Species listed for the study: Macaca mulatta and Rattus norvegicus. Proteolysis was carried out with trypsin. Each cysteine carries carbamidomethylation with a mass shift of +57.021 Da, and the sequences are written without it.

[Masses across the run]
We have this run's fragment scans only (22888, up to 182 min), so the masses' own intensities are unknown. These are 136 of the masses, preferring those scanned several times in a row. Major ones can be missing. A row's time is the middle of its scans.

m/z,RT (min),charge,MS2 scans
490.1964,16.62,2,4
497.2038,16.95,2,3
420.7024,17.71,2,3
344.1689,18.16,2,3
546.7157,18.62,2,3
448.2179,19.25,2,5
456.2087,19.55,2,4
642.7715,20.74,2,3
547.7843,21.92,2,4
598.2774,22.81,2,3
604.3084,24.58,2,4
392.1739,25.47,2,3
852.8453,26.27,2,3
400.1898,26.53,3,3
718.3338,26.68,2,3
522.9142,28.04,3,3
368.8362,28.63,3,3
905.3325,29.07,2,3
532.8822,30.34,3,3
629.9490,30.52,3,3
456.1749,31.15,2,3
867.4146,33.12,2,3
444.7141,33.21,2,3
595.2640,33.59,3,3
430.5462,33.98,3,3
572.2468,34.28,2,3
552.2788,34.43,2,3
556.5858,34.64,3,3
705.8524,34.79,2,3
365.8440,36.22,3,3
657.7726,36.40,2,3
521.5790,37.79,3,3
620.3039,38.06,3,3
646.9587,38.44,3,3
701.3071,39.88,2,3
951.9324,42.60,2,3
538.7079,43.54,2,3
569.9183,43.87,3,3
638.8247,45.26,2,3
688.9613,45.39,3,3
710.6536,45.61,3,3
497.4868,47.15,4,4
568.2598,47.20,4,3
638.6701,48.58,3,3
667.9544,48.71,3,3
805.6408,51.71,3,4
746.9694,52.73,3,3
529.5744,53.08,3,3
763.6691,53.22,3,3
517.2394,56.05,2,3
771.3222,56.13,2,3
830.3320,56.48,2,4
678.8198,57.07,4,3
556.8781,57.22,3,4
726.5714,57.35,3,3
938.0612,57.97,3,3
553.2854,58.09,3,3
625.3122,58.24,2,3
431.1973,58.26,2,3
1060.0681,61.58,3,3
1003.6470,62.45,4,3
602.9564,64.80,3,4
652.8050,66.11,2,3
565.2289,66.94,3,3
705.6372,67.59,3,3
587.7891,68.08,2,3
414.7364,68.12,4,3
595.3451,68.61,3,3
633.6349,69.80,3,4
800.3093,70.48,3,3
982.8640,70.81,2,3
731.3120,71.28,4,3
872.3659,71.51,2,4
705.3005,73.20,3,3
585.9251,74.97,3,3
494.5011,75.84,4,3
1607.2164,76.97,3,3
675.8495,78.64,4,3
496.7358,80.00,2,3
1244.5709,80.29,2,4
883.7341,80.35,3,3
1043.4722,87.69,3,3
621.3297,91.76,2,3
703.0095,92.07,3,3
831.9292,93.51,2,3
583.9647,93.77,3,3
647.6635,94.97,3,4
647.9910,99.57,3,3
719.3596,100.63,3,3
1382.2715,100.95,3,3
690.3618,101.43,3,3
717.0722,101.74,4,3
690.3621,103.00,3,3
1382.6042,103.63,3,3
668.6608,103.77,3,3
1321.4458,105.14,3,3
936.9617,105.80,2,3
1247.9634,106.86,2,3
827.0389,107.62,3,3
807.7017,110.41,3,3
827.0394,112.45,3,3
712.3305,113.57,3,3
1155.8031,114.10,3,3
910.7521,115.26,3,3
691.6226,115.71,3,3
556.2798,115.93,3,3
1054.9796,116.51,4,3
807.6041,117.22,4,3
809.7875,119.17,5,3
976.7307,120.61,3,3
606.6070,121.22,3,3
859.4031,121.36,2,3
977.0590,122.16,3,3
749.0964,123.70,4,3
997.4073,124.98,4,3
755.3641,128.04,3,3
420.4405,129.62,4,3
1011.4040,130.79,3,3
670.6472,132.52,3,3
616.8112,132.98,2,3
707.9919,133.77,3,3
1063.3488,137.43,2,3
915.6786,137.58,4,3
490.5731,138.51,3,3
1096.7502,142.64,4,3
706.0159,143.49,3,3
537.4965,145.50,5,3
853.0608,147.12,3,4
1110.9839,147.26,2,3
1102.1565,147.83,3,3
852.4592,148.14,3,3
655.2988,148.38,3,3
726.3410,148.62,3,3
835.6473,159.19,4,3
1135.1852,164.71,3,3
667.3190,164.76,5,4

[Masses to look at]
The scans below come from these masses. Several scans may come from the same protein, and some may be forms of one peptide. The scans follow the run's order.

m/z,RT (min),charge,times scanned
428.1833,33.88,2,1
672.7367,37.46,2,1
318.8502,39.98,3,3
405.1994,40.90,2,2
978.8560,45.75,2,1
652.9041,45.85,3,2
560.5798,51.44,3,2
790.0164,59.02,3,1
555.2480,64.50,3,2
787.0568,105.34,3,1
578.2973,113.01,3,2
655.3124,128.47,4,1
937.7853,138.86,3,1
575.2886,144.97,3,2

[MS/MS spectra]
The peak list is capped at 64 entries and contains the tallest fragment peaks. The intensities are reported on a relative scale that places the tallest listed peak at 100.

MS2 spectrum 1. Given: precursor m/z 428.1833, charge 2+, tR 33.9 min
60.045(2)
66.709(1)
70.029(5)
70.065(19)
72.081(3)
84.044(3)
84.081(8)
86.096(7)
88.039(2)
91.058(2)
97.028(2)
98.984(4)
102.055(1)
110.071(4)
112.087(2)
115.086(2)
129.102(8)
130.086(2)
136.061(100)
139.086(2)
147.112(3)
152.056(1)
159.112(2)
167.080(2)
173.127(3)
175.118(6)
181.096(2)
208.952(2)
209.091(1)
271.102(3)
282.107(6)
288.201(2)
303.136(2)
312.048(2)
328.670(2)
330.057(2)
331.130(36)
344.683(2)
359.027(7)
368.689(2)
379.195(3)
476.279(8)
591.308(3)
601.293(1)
Putative peptide: S[+79.9663]PDSTLR
Estimated confidence: 0.99
Source protein: E3 ubiquitin-protein ligase MGRN1 (Mgrn1, Q5XIQ4, Rattus norvegicus)
Ion assignments:
mz,ion
60.05,Imm-S
70.07,Imm-P
86.10,Imm-L/I
88.04,Imm-D
112.09,Imm-R-NH3
167.08,b2-H3PO4
175.12,y1
282.11,b3-H3PO4
288.20,y2
344.68,y6 2+
379.20,p-H3PO4 2+
476.28,y4
591.31,y5

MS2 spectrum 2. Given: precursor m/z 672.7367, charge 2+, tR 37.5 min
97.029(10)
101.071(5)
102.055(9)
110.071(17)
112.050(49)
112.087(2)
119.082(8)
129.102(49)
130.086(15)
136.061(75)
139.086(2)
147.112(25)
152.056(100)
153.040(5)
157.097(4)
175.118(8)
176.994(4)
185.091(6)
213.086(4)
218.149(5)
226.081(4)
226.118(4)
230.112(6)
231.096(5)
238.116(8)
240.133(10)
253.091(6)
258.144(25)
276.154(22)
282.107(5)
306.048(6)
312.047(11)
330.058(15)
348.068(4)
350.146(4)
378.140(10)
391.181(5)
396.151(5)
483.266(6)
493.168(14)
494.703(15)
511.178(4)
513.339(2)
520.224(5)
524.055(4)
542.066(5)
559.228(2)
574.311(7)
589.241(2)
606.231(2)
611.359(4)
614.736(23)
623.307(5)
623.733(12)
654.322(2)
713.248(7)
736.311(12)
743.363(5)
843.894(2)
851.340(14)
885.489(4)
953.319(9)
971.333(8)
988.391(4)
Putative peptide: EEHDFS[+79.9663]EDEK
Estimated confidence: 0.99
Source protein: Transcriptional regulator ATRX (Atrx, A0A8I6GFB1, Rattus norvegicus)
Ion assignments:
mz,ion
102.06,a1
110.07,Imm-H
129.10,y1-H2O
130.09,y1-NH3
147.11,y1
231.10,a2
258.14,y2-H2O
276.15,y2
378.14,b3-H2O
391.18,y3
396.15,b3
493.17,b4-H2O
494.70,y8-H3PO4 2+
511.18,b4
520.22,y4
559.23,y9-H3PO4 2+
589.24,y5-H3PO4
736.31,y6-H3PO4
851.34,y7-H3PO4
971.33,b8-H3PO4
988.39,y8-H3PO4

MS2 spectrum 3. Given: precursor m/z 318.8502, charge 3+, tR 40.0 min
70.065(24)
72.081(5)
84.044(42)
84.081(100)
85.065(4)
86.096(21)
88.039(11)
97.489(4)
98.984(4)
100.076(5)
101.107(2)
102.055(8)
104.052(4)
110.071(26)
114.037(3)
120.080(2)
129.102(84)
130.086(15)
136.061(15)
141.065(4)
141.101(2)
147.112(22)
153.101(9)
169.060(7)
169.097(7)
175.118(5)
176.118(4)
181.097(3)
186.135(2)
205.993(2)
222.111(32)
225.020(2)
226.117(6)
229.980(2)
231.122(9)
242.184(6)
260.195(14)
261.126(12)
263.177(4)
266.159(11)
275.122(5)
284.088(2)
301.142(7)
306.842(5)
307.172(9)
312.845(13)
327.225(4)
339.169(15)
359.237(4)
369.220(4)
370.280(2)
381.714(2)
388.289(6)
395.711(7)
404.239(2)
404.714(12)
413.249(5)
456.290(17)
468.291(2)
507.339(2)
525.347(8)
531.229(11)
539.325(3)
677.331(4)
Putative peptide: EGDKHKLK
Estimated confidence: 0.99
Source protein: Protein S100-B (S100b, P04631, Rattus norvegicus)
Ion assignments:
mz,ion
84.04,Imm-E-H2O
84.08,Imm-K-NH3
86.10,Imm-L/I
88.04,Imm-D
101.11,Imm-K
102.06,a1
110.07,Imm-H
129.10,y1-H2O
130.09,y1-NH3
147.11,y1
169.06,b2-H2O
186.14,y3-NH3 2+
242.18,y2-H2O
260.20,y2
263.18,y4 2+
275.12,b5-H2O 2+
284.09,b3-H2O
312.85,p-H2O 3+
327.23,y5 2+
339.17,b6-H2O 2+
370.28,y3-H2O
388.29,y3
395.71,b7-H2O 2+
404.24,y7-H2O 2+
404.71,b7 2+
413.25,y7 2+
507.34,y4-H2O
525.35,y4
677.33,b6-H2O

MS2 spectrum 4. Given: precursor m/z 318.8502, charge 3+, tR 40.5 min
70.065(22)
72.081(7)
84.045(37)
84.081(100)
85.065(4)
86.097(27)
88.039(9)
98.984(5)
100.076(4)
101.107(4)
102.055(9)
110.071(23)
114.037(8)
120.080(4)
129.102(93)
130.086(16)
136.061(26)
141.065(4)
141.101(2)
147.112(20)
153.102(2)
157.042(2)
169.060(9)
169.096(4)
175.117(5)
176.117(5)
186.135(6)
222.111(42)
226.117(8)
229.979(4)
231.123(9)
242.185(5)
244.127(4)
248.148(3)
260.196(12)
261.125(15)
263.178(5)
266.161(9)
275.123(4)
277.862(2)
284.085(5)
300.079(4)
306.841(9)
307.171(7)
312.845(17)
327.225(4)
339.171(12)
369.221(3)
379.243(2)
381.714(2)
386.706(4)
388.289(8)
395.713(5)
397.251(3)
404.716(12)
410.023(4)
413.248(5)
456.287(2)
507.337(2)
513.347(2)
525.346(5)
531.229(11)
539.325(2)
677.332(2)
Same precursor as scan 3. Recurring here: scan 3's b7 2+, y1, y2, y3, y4, y4 2+, y5 2+ and y7 2+.
Putative peptide: EGDKHKLK
Estimated confidence: 0.99
Source protein: Protein S100-B (S100b, P04631, Rattus norvegicus)
Ion assignments:
mz,ion
84.05,Imm-E-H2O
84.08,Imm-K-NH3
86.10,Imm-L/I
88.04,Imm-D
101.11,Imm-K
102.06,a1
110.07,Imm-H
129.10,y1-H2O
130.09,y1-NH3
147.11,y1
169.06,b2-H2O
186.14,y3-NH3 2+
242.19,y2-H2O
260.20,y2
263.18,y4 2+
275.12,b5-H2O 2+
284.09,b3-H2O
312.85,p-H2O 3+
327.23,y5 2+
339.17,b6-H2O 2+
379.24,internal HKL
388.29,y3
395.71,b7-H2O 2+
404.72,b7 2+
413.25,y7 2+
507.34,y4-H2O
525.35,y4
677.33,b6-H2O

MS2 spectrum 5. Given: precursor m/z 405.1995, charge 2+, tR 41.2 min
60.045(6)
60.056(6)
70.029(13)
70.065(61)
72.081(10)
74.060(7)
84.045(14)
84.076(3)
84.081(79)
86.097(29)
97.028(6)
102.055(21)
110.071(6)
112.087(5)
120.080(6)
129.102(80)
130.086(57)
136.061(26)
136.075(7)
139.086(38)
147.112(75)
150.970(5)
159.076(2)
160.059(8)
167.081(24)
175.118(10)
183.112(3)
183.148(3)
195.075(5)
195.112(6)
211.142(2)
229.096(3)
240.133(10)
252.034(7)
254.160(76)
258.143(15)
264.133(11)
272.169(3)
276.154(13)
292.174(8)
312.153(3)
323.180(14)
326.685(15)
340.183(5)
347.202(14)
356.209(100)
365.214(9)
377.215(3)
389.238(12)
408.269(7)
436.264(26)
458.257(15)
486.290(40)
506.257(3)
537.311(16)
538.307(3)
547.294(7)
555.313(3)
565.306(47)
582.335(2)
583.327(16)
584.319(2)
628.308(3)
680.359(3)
Putative peptide: unknown

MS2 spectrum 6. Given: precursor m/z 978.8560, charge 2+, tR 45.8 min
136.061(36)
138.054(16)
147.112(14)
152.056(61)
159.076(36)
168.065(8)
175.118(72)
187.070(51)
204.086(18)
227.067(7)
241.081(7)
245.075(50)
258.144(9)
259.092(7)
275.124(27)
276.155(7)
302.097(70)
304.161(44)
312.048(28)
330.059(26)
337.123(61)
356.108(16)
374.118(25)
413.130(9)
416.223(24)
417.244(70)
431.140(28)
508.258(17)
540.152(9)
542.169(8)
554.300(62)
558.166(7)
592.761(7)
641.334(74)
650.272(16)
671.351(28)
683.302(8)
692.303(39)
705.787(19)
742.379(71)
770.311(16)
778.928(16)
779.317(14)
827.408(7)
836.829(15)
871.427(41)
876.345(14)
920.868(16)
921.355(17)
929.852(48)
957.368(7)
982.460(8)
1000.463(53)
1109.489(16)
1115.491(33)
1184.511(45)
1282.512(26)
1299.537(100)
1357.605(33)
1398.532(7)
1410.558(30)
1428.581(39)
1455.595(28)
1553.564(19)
Putative peptide: DADEEDS[+79.9663]DEETSHLER
Estimated confidence: 0.99
Source protein: Mitochondrial transcription rescue factor 1 (Mtres1, A0A8I6A8Y4, Rattus norvegicus)
Ion assignments:
mz,ion
159.08,a2
175.12,y1
187.07,b2
227.07,internal DE-H2O
241.08,internal EE-H2O
245.08,internal DE
259.09,internal EE
302.10,b3
304.16,y2
356.11,internal DEE-H2O
374.12,internal DEE
413.13,b4-H2O
417.24,y3
431.14,b4
542.17,b5-H2O
554.30,y4
592.76,y10-H3PO4 2+
641.33,y5
650.27,y11-H3PO4 2+
742.38,y6
779.32,y13-H3PO4 2+
836.83,y14-H3PO4 2+
871.43,y7
929.85,p-H3PO4 2+
982.46,y8-H2O
1000.46,y8
1115.49,y9
1184.51,y10-H3PO4
1299.54,y11-H3PO4
1428.58,y12-H3PO4

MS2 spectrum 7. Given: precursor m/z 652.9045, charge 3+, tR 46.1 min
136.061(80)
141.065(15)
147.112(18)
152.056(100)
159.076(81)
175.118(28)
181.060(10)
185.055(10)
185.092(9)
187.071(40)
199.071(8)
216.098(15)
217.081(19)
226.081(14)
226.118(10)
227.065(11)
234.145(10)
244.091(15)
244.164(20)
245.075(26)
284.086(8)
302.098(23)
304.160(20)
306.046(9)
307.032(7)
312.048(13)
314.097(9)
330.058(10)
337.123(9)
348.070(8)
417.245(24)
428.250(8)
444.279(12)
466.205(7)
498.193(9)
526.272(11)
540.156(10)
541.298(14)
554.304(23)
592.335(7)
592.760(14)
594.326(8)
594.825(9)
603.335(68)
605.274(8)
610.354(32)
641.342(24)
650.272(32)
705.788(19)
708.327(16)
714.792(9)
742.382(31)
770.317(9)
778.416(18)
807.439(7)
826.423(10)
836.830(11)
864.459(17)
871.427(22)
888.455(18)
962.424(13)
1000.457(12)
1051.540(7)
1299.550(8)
The same neutral mass as scan 6, at another charge and at about the same time. Shared peaks include scan 6's y1, y2, y3, y4, y5, y6, y7 and y8.
Putative peptide: DADEEDS[+79.9663]DEETSHLER
Estimated confidence: 0.99
Source protein: Mitochondrial transcription rescue factor 1 (Mtres1, A0A8I6A8Y4, Rattus norvegicus)
Ion assignments:
mz,ion
159.08,a2
175.12,y1
187.07,b2
284.09,b3-H2O
302.10,b3
304.16,y2
417.25,y3
554.30,y4
592.76,y10-H3PO4 2+
641.34,y5
650.27,y11-H3PO4 2+
714.79,y12-H3PO4 2+
742.38,y6
836.83,y14-H3PO4 2+
871.43,y7
1000.46,y8
1299.55,y11-H3PO4

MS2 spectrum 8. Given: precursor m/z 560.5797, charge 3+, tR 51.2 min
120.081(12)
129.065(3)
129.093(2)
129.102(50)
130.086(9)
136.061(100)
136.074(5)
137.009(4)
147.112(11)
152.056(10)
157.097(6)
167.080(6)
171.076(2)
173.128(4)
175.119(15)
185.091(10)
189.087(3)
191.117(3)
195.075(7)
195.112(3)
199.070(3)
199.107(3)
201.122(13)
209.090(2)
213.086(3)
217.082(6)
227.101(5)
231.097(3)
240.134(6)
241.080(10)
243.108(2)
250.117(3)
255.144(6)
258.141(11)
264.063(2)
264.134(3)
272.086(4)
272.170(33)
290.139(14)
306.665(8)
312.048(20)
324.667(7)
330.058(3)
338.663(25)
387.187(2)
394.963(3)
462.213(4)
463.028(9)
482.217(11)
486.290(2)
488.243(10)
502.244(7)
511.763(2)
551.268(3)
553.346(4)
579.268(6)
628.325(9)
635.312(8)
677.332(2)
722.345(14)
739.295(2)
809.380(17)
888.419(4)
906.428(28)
Putative peptide: HKM[+15.9949]S[+79.9663]PPPSSFSEPR
Estimated confidence: 0.99
Source protein: Ribonucleoprotein PTB-binding 1 (Raver1, Q5XI28, Rattus norvegicus)
Ion assignments:
mz,ion
120.08,Imm-F
175.12,y1
255.14,y2-NH3
272.17,y2
290.14,b5-H3PO4 2+
338.66,b6-H3PO4 2+
387.19,b7-H3PO4 2+
482.22,b4-H3PO4
488.24,y4
502.24,y9 2+
579.27,b5-H3PO4
635.31,y5
722.35,y6
809.38,y7
888.42,y8-H2O
906.43,y8

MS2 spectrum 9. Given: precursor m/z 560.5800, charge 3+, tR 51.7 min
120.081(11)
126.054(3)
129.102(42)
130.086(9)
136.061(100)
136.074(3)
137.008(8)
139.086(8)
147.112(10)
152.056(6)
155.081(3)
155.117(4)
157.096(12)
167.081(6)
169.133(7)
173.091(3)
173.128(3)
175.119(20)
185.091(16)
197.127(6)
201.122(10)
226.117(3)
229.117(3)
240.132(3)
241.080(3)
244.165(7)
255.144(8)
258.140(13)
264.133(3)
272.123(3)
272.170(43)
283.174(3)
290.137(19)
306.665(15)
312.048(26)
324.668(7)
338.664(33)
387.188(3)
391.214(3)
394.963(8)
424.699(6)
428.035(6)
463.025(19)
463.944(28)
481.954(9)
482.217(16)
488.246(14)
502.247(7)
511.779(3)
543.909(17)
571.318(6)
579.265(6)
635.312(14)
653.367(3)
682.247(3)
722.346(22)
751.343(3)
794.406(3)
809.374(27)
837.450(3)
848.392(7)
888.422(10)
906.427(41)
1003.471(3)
The same precursor as scan 8. Recurring here: scan 8's y1, y2, y4, y5, y6, y7, y8 and y9 2+.
Putative peptide: HKM[+15.9949]S[+79.9663]PPPSSFSEPR
Estimated confidence: 0.99
Source protein: Ribonucleoprotein PTB-binding 1 (Raver1, Q5XI28, Rattus norvegicus)
Ion assignments:
mz,ion
120.08,Imm-F
175.12,y1
255.14,y2-NH3
272.12,internal PSS
272.17,y2
290.14,b5-H3PO4 2+
338.66,b6-H3PO4 2+
387.19,b7-H3PO4 2+
482.22,b4-H3PO4
488.25,y4
502.25,y9 2+
579.27,b5-H3PO4
635.31,y5
722.35,y6
809.37,y7
888.42,y8-H2O
906.43,y8
1003.47,y9

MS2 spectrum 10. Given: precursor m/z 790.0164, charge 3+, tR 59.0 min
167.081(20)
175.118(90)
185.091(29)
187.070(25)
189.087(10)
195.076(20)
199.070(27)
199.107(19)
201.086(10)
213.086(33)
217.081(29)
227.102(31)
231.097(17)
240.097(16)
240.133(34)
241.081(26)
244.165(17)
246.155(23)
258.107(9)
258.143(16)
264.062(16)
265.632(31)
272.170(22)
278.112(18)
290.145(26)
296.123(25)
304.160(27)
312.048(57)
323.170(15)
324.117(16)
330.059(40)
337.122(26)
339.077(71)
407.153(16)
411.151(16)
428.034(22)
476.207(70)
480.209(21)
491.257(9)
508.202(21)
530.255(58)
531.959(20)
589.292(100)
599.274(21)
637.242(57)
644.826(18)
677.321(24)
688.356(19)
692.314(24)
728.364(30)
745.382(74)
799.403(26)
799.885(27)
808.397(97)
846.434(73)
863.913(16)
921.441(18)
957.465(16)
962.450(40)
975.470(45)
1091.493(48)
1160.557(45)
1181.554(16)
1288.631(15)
Putative peptide: ETES[+79.9663]PEPTEKGQETGVIGEDR
Estimated confidence: 0.90
Source protein: UBL fusion protein SDE2 (Sde2, Q5BJN8, Rattus norvegicus)
Ion assignments:
mz,ion
175.12,y1
187.07,internal GE
199.11,internal PT
213.09,b2-H2O
227.10,internal PE
231.10,b2
240.10,internal QE-H2O
240.13,internal EK-H2O
258.11,internal QE
258.14,internal EK
290.15,y2
476.21,y4
589.29,y5
644.83,y12 2+
688.36,y6
745.38,y7
799.89,y15-NH3 2+
808.40,y15 2+
846.43,y8
863.91,y16-H2O 2+
921.44,y17 2+
957.47,y9-H2O
975.47,y9
1160.56,y11

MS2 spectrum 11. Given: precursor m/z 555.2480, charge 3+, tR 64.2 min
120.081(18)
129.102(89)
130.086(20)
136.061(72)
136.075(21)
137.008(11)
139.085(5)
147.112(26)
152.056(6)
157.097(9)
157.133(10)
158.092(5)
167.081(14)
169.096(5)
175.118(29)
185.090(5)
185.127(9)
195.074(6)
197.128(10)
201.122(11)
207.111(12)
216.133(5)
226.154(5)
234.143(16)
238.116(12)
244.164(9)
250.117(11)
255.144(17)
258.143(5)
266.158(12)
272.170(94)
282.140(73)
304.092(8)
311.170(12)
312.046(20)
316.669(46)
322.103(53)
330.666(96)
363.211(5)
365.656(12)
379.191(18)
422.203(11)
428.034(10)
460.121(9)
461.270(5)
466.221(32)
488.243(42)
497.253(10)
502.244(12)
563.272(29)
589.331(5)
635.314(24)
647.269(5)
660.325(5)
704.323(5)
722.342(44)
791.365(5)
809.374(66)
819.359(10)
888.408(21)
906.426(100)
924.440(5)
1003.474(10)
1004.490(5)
Relative to scan 8, this peptide measures about 16.00 Da lighter. Recurring here: scan 8's y1, y2, y4, y5, y6, y7, y8 and y9 2+.
Putative peptide: HKMS[+79.9663]PPPSSFSEPR
Estimated confidence: 0.99
Source protein: Ribonucleoprotein PTB-binding 1 (Raver1, Q5XI28, Rattus norvegicus)
Ion assignments:
mz,ion
120.08,Imm-F
157.10,internal PS-CO
158.09,y1-NH3
167.08,internal PS-H2O
175.12,y1
185.09,internal PS
255.14,y2-NH3
266.16,b2
272.17,y2
282.14,b5-H3PO4 2+
330.67,b6-H3PO4 2+
379.19,b3-H2O
466.22,b4-H3PO4
488.24,y4
502.24,y9 2+
563.27,b5-H3PO4
635.31,y5
660.33,b6-H3PO4
722.34,y6
791.37,y7-H2O
809.37,y7
888.41,y8-H2O
906.43,y8
1003.47,y9

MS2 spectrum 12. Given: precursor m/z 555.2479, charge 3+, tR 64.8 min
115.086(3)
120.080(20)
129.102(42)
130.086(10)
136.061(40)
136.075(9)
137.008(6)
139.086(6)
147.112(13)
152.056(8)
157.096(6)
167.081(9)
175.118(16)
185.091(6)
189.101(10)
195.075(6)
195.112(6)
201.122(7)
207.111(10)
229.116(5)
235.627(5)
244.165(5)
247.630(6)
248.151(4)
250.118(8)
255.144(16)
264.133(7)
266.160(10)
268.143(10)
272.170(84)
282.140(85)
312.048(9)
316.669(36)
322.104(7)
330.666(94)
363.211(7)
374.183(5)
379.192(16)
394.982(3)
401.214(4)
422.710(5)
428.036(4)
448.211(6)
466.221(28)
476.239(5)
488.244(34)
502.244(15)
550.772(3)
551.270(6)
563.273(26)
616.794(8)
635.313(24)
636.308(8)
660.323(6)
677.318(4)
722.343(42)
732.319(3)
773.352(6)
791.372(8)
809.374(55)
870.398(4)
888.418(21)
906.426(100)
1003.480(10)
Same precursor as scan 11. The peaks in common include scan 11's y2, y4, y5, y6, y7, y8, y9 and y9 2+.
Putative peptide: HKMS[+79.9663]PPPSSFSEPR
Estimated confidence: 0.99
Source protein: Ribonucleoprotein PTB-binding 1 (Raver1, Q5XI28, Rattus norvegicus)
Ion assignments:
mz,ion
120.08,Imm-F
157.10,internal PS-CO
167.08,internal PS-H2O
175.12,y1
185.09,internal PS
195.11,internal PP
248.15,b2-H2O
255.14,y2-NH3
266.16,b2
272.17,y2
282.14,b5-H3PO4 2+
330.67,b6-H3PO4 2+
379.19,b3-H2O
401.21,y3
422.71,b8-H3PO4 2+
466.22,b4-H3PO4
488.24,y4
502.24,y9 2+
550.77,y10 2+
563.27,b5-H3PO4
635.31,y5
660.32,b6-H3PO4
722.34,y6
809.37,y7
888.42,y8-H2O
906.43,y8
1003.48,y9

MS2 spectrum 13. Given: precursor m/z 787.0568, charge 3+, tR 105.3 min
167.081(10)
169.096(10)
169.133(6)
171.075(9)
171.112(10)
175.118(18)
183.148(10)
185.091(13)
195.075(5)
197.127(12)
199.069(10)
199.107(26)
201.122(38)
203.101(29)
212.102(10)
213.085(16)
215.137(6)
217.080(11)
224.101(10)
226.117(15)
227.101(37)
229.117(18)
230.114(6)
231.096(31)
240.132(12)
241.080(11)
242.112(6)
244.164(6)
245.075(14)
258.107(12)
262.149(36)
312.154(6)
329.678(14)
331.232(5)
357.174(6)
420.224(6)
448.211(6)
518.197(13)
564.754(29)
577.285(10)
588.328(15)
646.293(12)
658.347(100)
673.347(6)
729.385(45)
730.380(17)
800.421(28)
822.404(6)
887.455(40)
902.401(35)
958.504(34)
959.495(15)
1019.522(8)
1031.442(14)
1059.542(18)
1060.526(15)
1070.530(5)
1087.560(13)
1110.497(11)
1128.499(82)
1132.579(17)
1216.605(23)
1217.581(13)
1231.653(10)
Putative peptide: TESVFKEPTLVPESSDTTTYK
Estimated confidence: 0.85
Source protein: NADH dehydrogenase [ubiquinone] flavoprotein 3, mitochondrial (Ndufv3, Q6PCU8, Rattus norvegicus)
Ion assignments:
mz,ion
203.10,a2
213.09,b2-H2O
231.10,b2
564.75,y10 2+
729.39,b13 2+
902.40,y8
1031.44,y9
1110.50,y10-H2O
1128.50,y10
1132.58,b10
1231.65,b11

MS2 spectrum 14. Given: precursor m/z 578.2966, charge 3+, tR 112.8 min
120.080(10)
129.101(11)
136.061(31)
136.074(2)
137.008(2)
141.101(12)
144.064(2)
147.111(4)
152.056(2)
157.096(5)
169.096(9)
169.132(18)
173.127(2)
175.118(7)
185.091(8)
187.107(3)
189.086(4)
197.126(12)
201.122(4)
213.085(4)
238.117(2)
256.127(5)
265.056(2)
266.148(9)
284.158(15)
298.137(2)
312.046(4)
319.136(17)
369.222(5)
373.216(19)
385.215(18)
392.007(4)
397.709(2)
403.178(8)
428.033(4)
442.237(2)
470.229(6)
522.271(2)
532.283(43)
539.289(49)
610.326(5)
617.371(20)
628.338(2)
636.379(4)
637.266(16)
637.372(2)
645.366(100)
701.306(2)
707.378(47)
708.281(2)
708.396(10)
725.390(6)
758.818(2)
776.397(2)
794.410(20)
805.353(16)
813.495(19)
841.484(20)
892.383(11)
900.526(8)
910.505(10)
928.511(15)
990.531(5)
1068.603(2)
Putative peptide: RIDFIPVSPAPS[+79.9663]PTR
Estimated confidence: 0.99
Source protein: P2R1A-PPP2R2A-interacting phosphatase regulator 1 (Pabir1, Q6AYT4, Rattus norvegicus)
Ion assignments:
mz,ion
120.08,Imm-F
141.10,internal PA-CO
157.10,internal SP-CO
169.10,internal PA
169.13,internal PV-CO
175.12,y1
185.09,internal SP
187.11,internal VS
197.13,internal PV
238.12,internal SPA-H2O
256.13,internal SPA
265.06,internal PS[+79.9663]
266.15,internal PAP
284.16,internal PVS
319.14,y5 2+
373.22,y3
385.22,b3
397.71,y8-H3PO4 2+
403.18,y7 2+
442.24,y4-H3PO4
532.28,b4
539.29,y5-H3PO4
610.33,y6-H3PO4
617.37,a5
628.34,b5-NH3
637.27,y5
645.37,b5
707.38,y7-H3PO4
725.39,b6-NH3
794.41,y8-H3PO4
805.35,y7
813.50,a7
841.48,b7
892.38,y8
900.53,a8
910.51,b8-H2O
928.51,b8
990.53,y10-H3PO4

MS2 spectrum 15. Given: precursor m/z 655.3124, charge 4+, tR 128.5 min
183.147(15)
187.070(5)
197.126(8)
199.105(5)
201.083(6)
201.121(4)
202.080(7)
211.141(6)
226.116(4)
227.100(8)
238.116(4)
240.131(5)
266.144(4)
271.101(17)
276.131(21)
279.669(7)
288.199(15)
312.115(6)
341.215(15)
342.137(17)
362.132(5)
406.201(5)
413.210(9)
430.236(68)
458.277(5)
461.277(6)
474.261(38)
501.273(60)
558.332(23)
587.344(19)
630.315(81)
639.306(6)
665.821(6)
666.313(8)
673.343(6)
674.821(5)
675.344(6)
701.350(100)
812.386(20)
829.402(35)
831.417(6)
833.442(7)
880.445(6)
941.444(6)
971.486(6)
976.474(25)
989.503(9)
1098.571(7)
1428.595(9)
Putative peptide: SNS[+79.9663]APLIHGLSDSSPVFQAEAPSAR
Estimated confidence: 0.45
Other possibilities: SNSAPLIHGLSDSS[+79.9663]PVFQAEAPSAR [0.15]; SNSAPLIHGLS[+79.9663]DSSPVFQAEAPSAR [0.15]; SNSAPLIHGLSDS[+79.9663]SPVFQAEAPSAR [0.05]
Source protein: P2R1A-PPP2R2A-interacting phosphatase regulator 1 (Pabir1, Q6AYT4, Rattus norvegicus)
Ion assignments (best match):
mz,ion
183.15,internal PL-CO
197.13,internal PV
201.08,internal AE
201.12,internal LS
202.08,b2
211.14,internal PL
271.10,b3-H3PO4
276.13,internal FQ
342.14,b4-H3PO4
406.20,y8-H2O 2+
413.21,y4-NH3
430.24,y4
501.27,y5
630.32,y6
674.82,b14-H3PO4 2+
701.35,y7
812.39,y8-NH3
829.40,y8
976.47,y9
1428.60,b14-H2O

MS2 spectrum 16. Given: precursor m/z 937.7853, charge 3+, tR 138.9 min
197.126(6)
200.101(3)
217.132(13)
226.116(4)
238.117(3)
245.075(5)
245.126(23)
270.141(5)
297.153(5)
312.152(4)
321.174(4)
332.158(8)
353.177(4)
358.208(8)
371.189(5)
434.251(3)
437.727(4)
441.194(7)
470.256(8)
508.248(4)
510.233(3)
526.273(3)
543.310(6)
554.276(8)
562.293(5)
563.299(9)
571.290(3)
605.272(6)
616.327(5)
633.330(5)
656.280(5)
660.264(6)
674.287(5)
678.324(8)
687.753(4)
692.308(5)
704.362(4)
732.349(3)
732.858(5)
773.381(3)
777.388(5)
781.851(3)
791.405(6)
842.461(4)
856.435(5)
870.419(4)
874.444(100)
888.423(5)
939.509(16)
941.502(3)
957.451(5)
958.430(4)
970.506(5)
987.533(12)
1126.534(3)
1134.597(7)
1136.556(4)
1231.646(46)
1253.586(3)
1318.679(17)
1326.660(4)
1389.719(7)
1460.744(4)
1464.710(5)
Putative peptide: VSTTTDSPVS[+79.9663]PAQAASPFIPVDELSSK
Estimated confidence: 0.98
Source protein: P2R1A-PPP2R2A-interacting phosphatase regulator 1 (Pabir1, Q6AYT4, Rattus norvegicus)
Ion assignments:
mz,ion
197.13,internal PV
200.10,internal AQ
217.13,internal PF-CO
245.08,internal DE
245.13,internal PF
270.14,b3-H2O
297.15,internal PAQ
312.15,internal PVD
321.17,y3
332.16,internal SPF
358.21,internal PFI
371.19,b4-H2O
437.73,y8 2+
441.19,internal PVDE
554.28,internal PVDEL
563.30,y5
605.27,b6
616.33,y11 2+
674.29,b7-H2O
678.32,y6
692.31,b7
777.39,y7
856.44,y8-H2O
870.42,b9-H2O
874.44,y8
888.42,b9
957.45,b10-H3PO4
970.51,y9-NH3
987.53,y9
1134.60,y10
1231.65,y11
1253.59,b13-H3PO4
1318.68,y12
1389.72,y13
1460.74,y14

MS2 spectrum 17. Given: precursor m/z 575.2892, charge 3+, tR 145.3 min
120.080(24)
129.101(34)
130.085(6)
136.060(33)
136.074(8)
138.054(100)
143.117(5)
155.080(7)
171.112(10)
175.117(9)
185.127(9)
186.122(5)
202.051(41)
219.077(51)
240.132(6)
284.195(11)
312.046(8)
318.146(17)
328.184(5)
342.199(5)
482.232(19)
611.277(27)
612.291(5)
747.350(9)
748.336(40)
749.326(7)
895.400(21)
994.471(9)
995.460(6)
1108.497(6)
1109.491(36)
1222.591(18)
Putative peptide: AM[+15.9949]VALIDVFHQ[+0.9840]YSGR
Estimated confidence: 0.99
Source protein: Protein S100-B (S100b, P04631, Rattus norvegicus)
Ion assignments:
mz,ion
120.08,Imm-F
136.07,Imm-Y
143.12,internal VA-CO
155.08,b2-CH4SO
171.11,internal VA
175.12,y1
185.13,internal AL
219.08,b2
284.20,internal VAL
318.15,b3
328.18,internal IDV
342.20,internal LID
482.23,y4
611.28,y5
748.34,y6
895.40,y7
994.47,y8
1109.49,y9
1222.59,y10

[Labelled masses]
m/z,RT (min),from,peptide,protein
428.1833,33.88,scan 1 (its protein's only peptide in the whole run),S[+79.9663]PDSTLR,Mgrn1 (rests on one peptide)
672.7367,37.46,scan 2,EEHDFS[+79.9663]EDEK,Atrx
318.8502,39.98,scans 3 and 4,EGDKHKLK,S100b
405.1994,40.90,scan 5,unlabelled,-
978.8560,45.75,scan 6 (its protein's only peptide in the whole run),DADEEDS[+79.9663]DEETSHLER,Mtres1 (rests on one peptide)
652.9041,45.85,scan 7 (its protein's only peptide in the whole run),DADEEDS[+79.9663]DEETSHLER,Mtres1 (rests on one peptide)
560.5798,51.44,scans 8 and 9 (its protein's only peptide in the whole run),HKM[+15.9949]S[+79.9663]PPPSSFSEPR,Raver1 (rests on one peptide)
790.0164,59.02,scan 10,ETES[+79.9663]PEPTEKGQETGVIGEDR,Sde2
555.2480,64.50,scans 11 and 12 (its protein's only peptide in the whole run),HKMS[+79.9663]PPPSSFSEPR,Raver1 (rests on one peptide)
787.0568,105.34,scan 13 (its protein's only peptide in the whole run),TESVFKEPTLVPESSDTTTYK,Ndufv3 (rests on one peptide)
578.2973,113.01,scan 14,RIDFIPVSPAPS[+79.9663]PTR,Pabir1
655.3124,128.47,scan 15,SNS[+79.9663]APLIHGLSDSSPVFQAEAPSAR (site uncertain),Pabir1
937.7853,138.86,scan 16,VSTTTDSPVS[+79.9663]PAQAASPFIPVDELSSK,Pabir1
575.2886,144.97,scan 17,AM[+15.9949]VALIDVFHQ[+0.9840]YSGR,S100b

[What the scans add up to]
- Scans 3, 4 and 17: 2 peptides of Protein S100-B (S100b, P04631, Rattus norvegicus). These scans cover residues 7-29 of its 92 residues.
- Scans 14, 15 and 16: 3 peptides of P2R1A-PPP2R2A-interacting phosphatase regulator 1 (Pabir1, Q6AYT4, Rattus norvegicus). These scans cover residues 34-58, 135-149 and 260-286 of its 286 residues.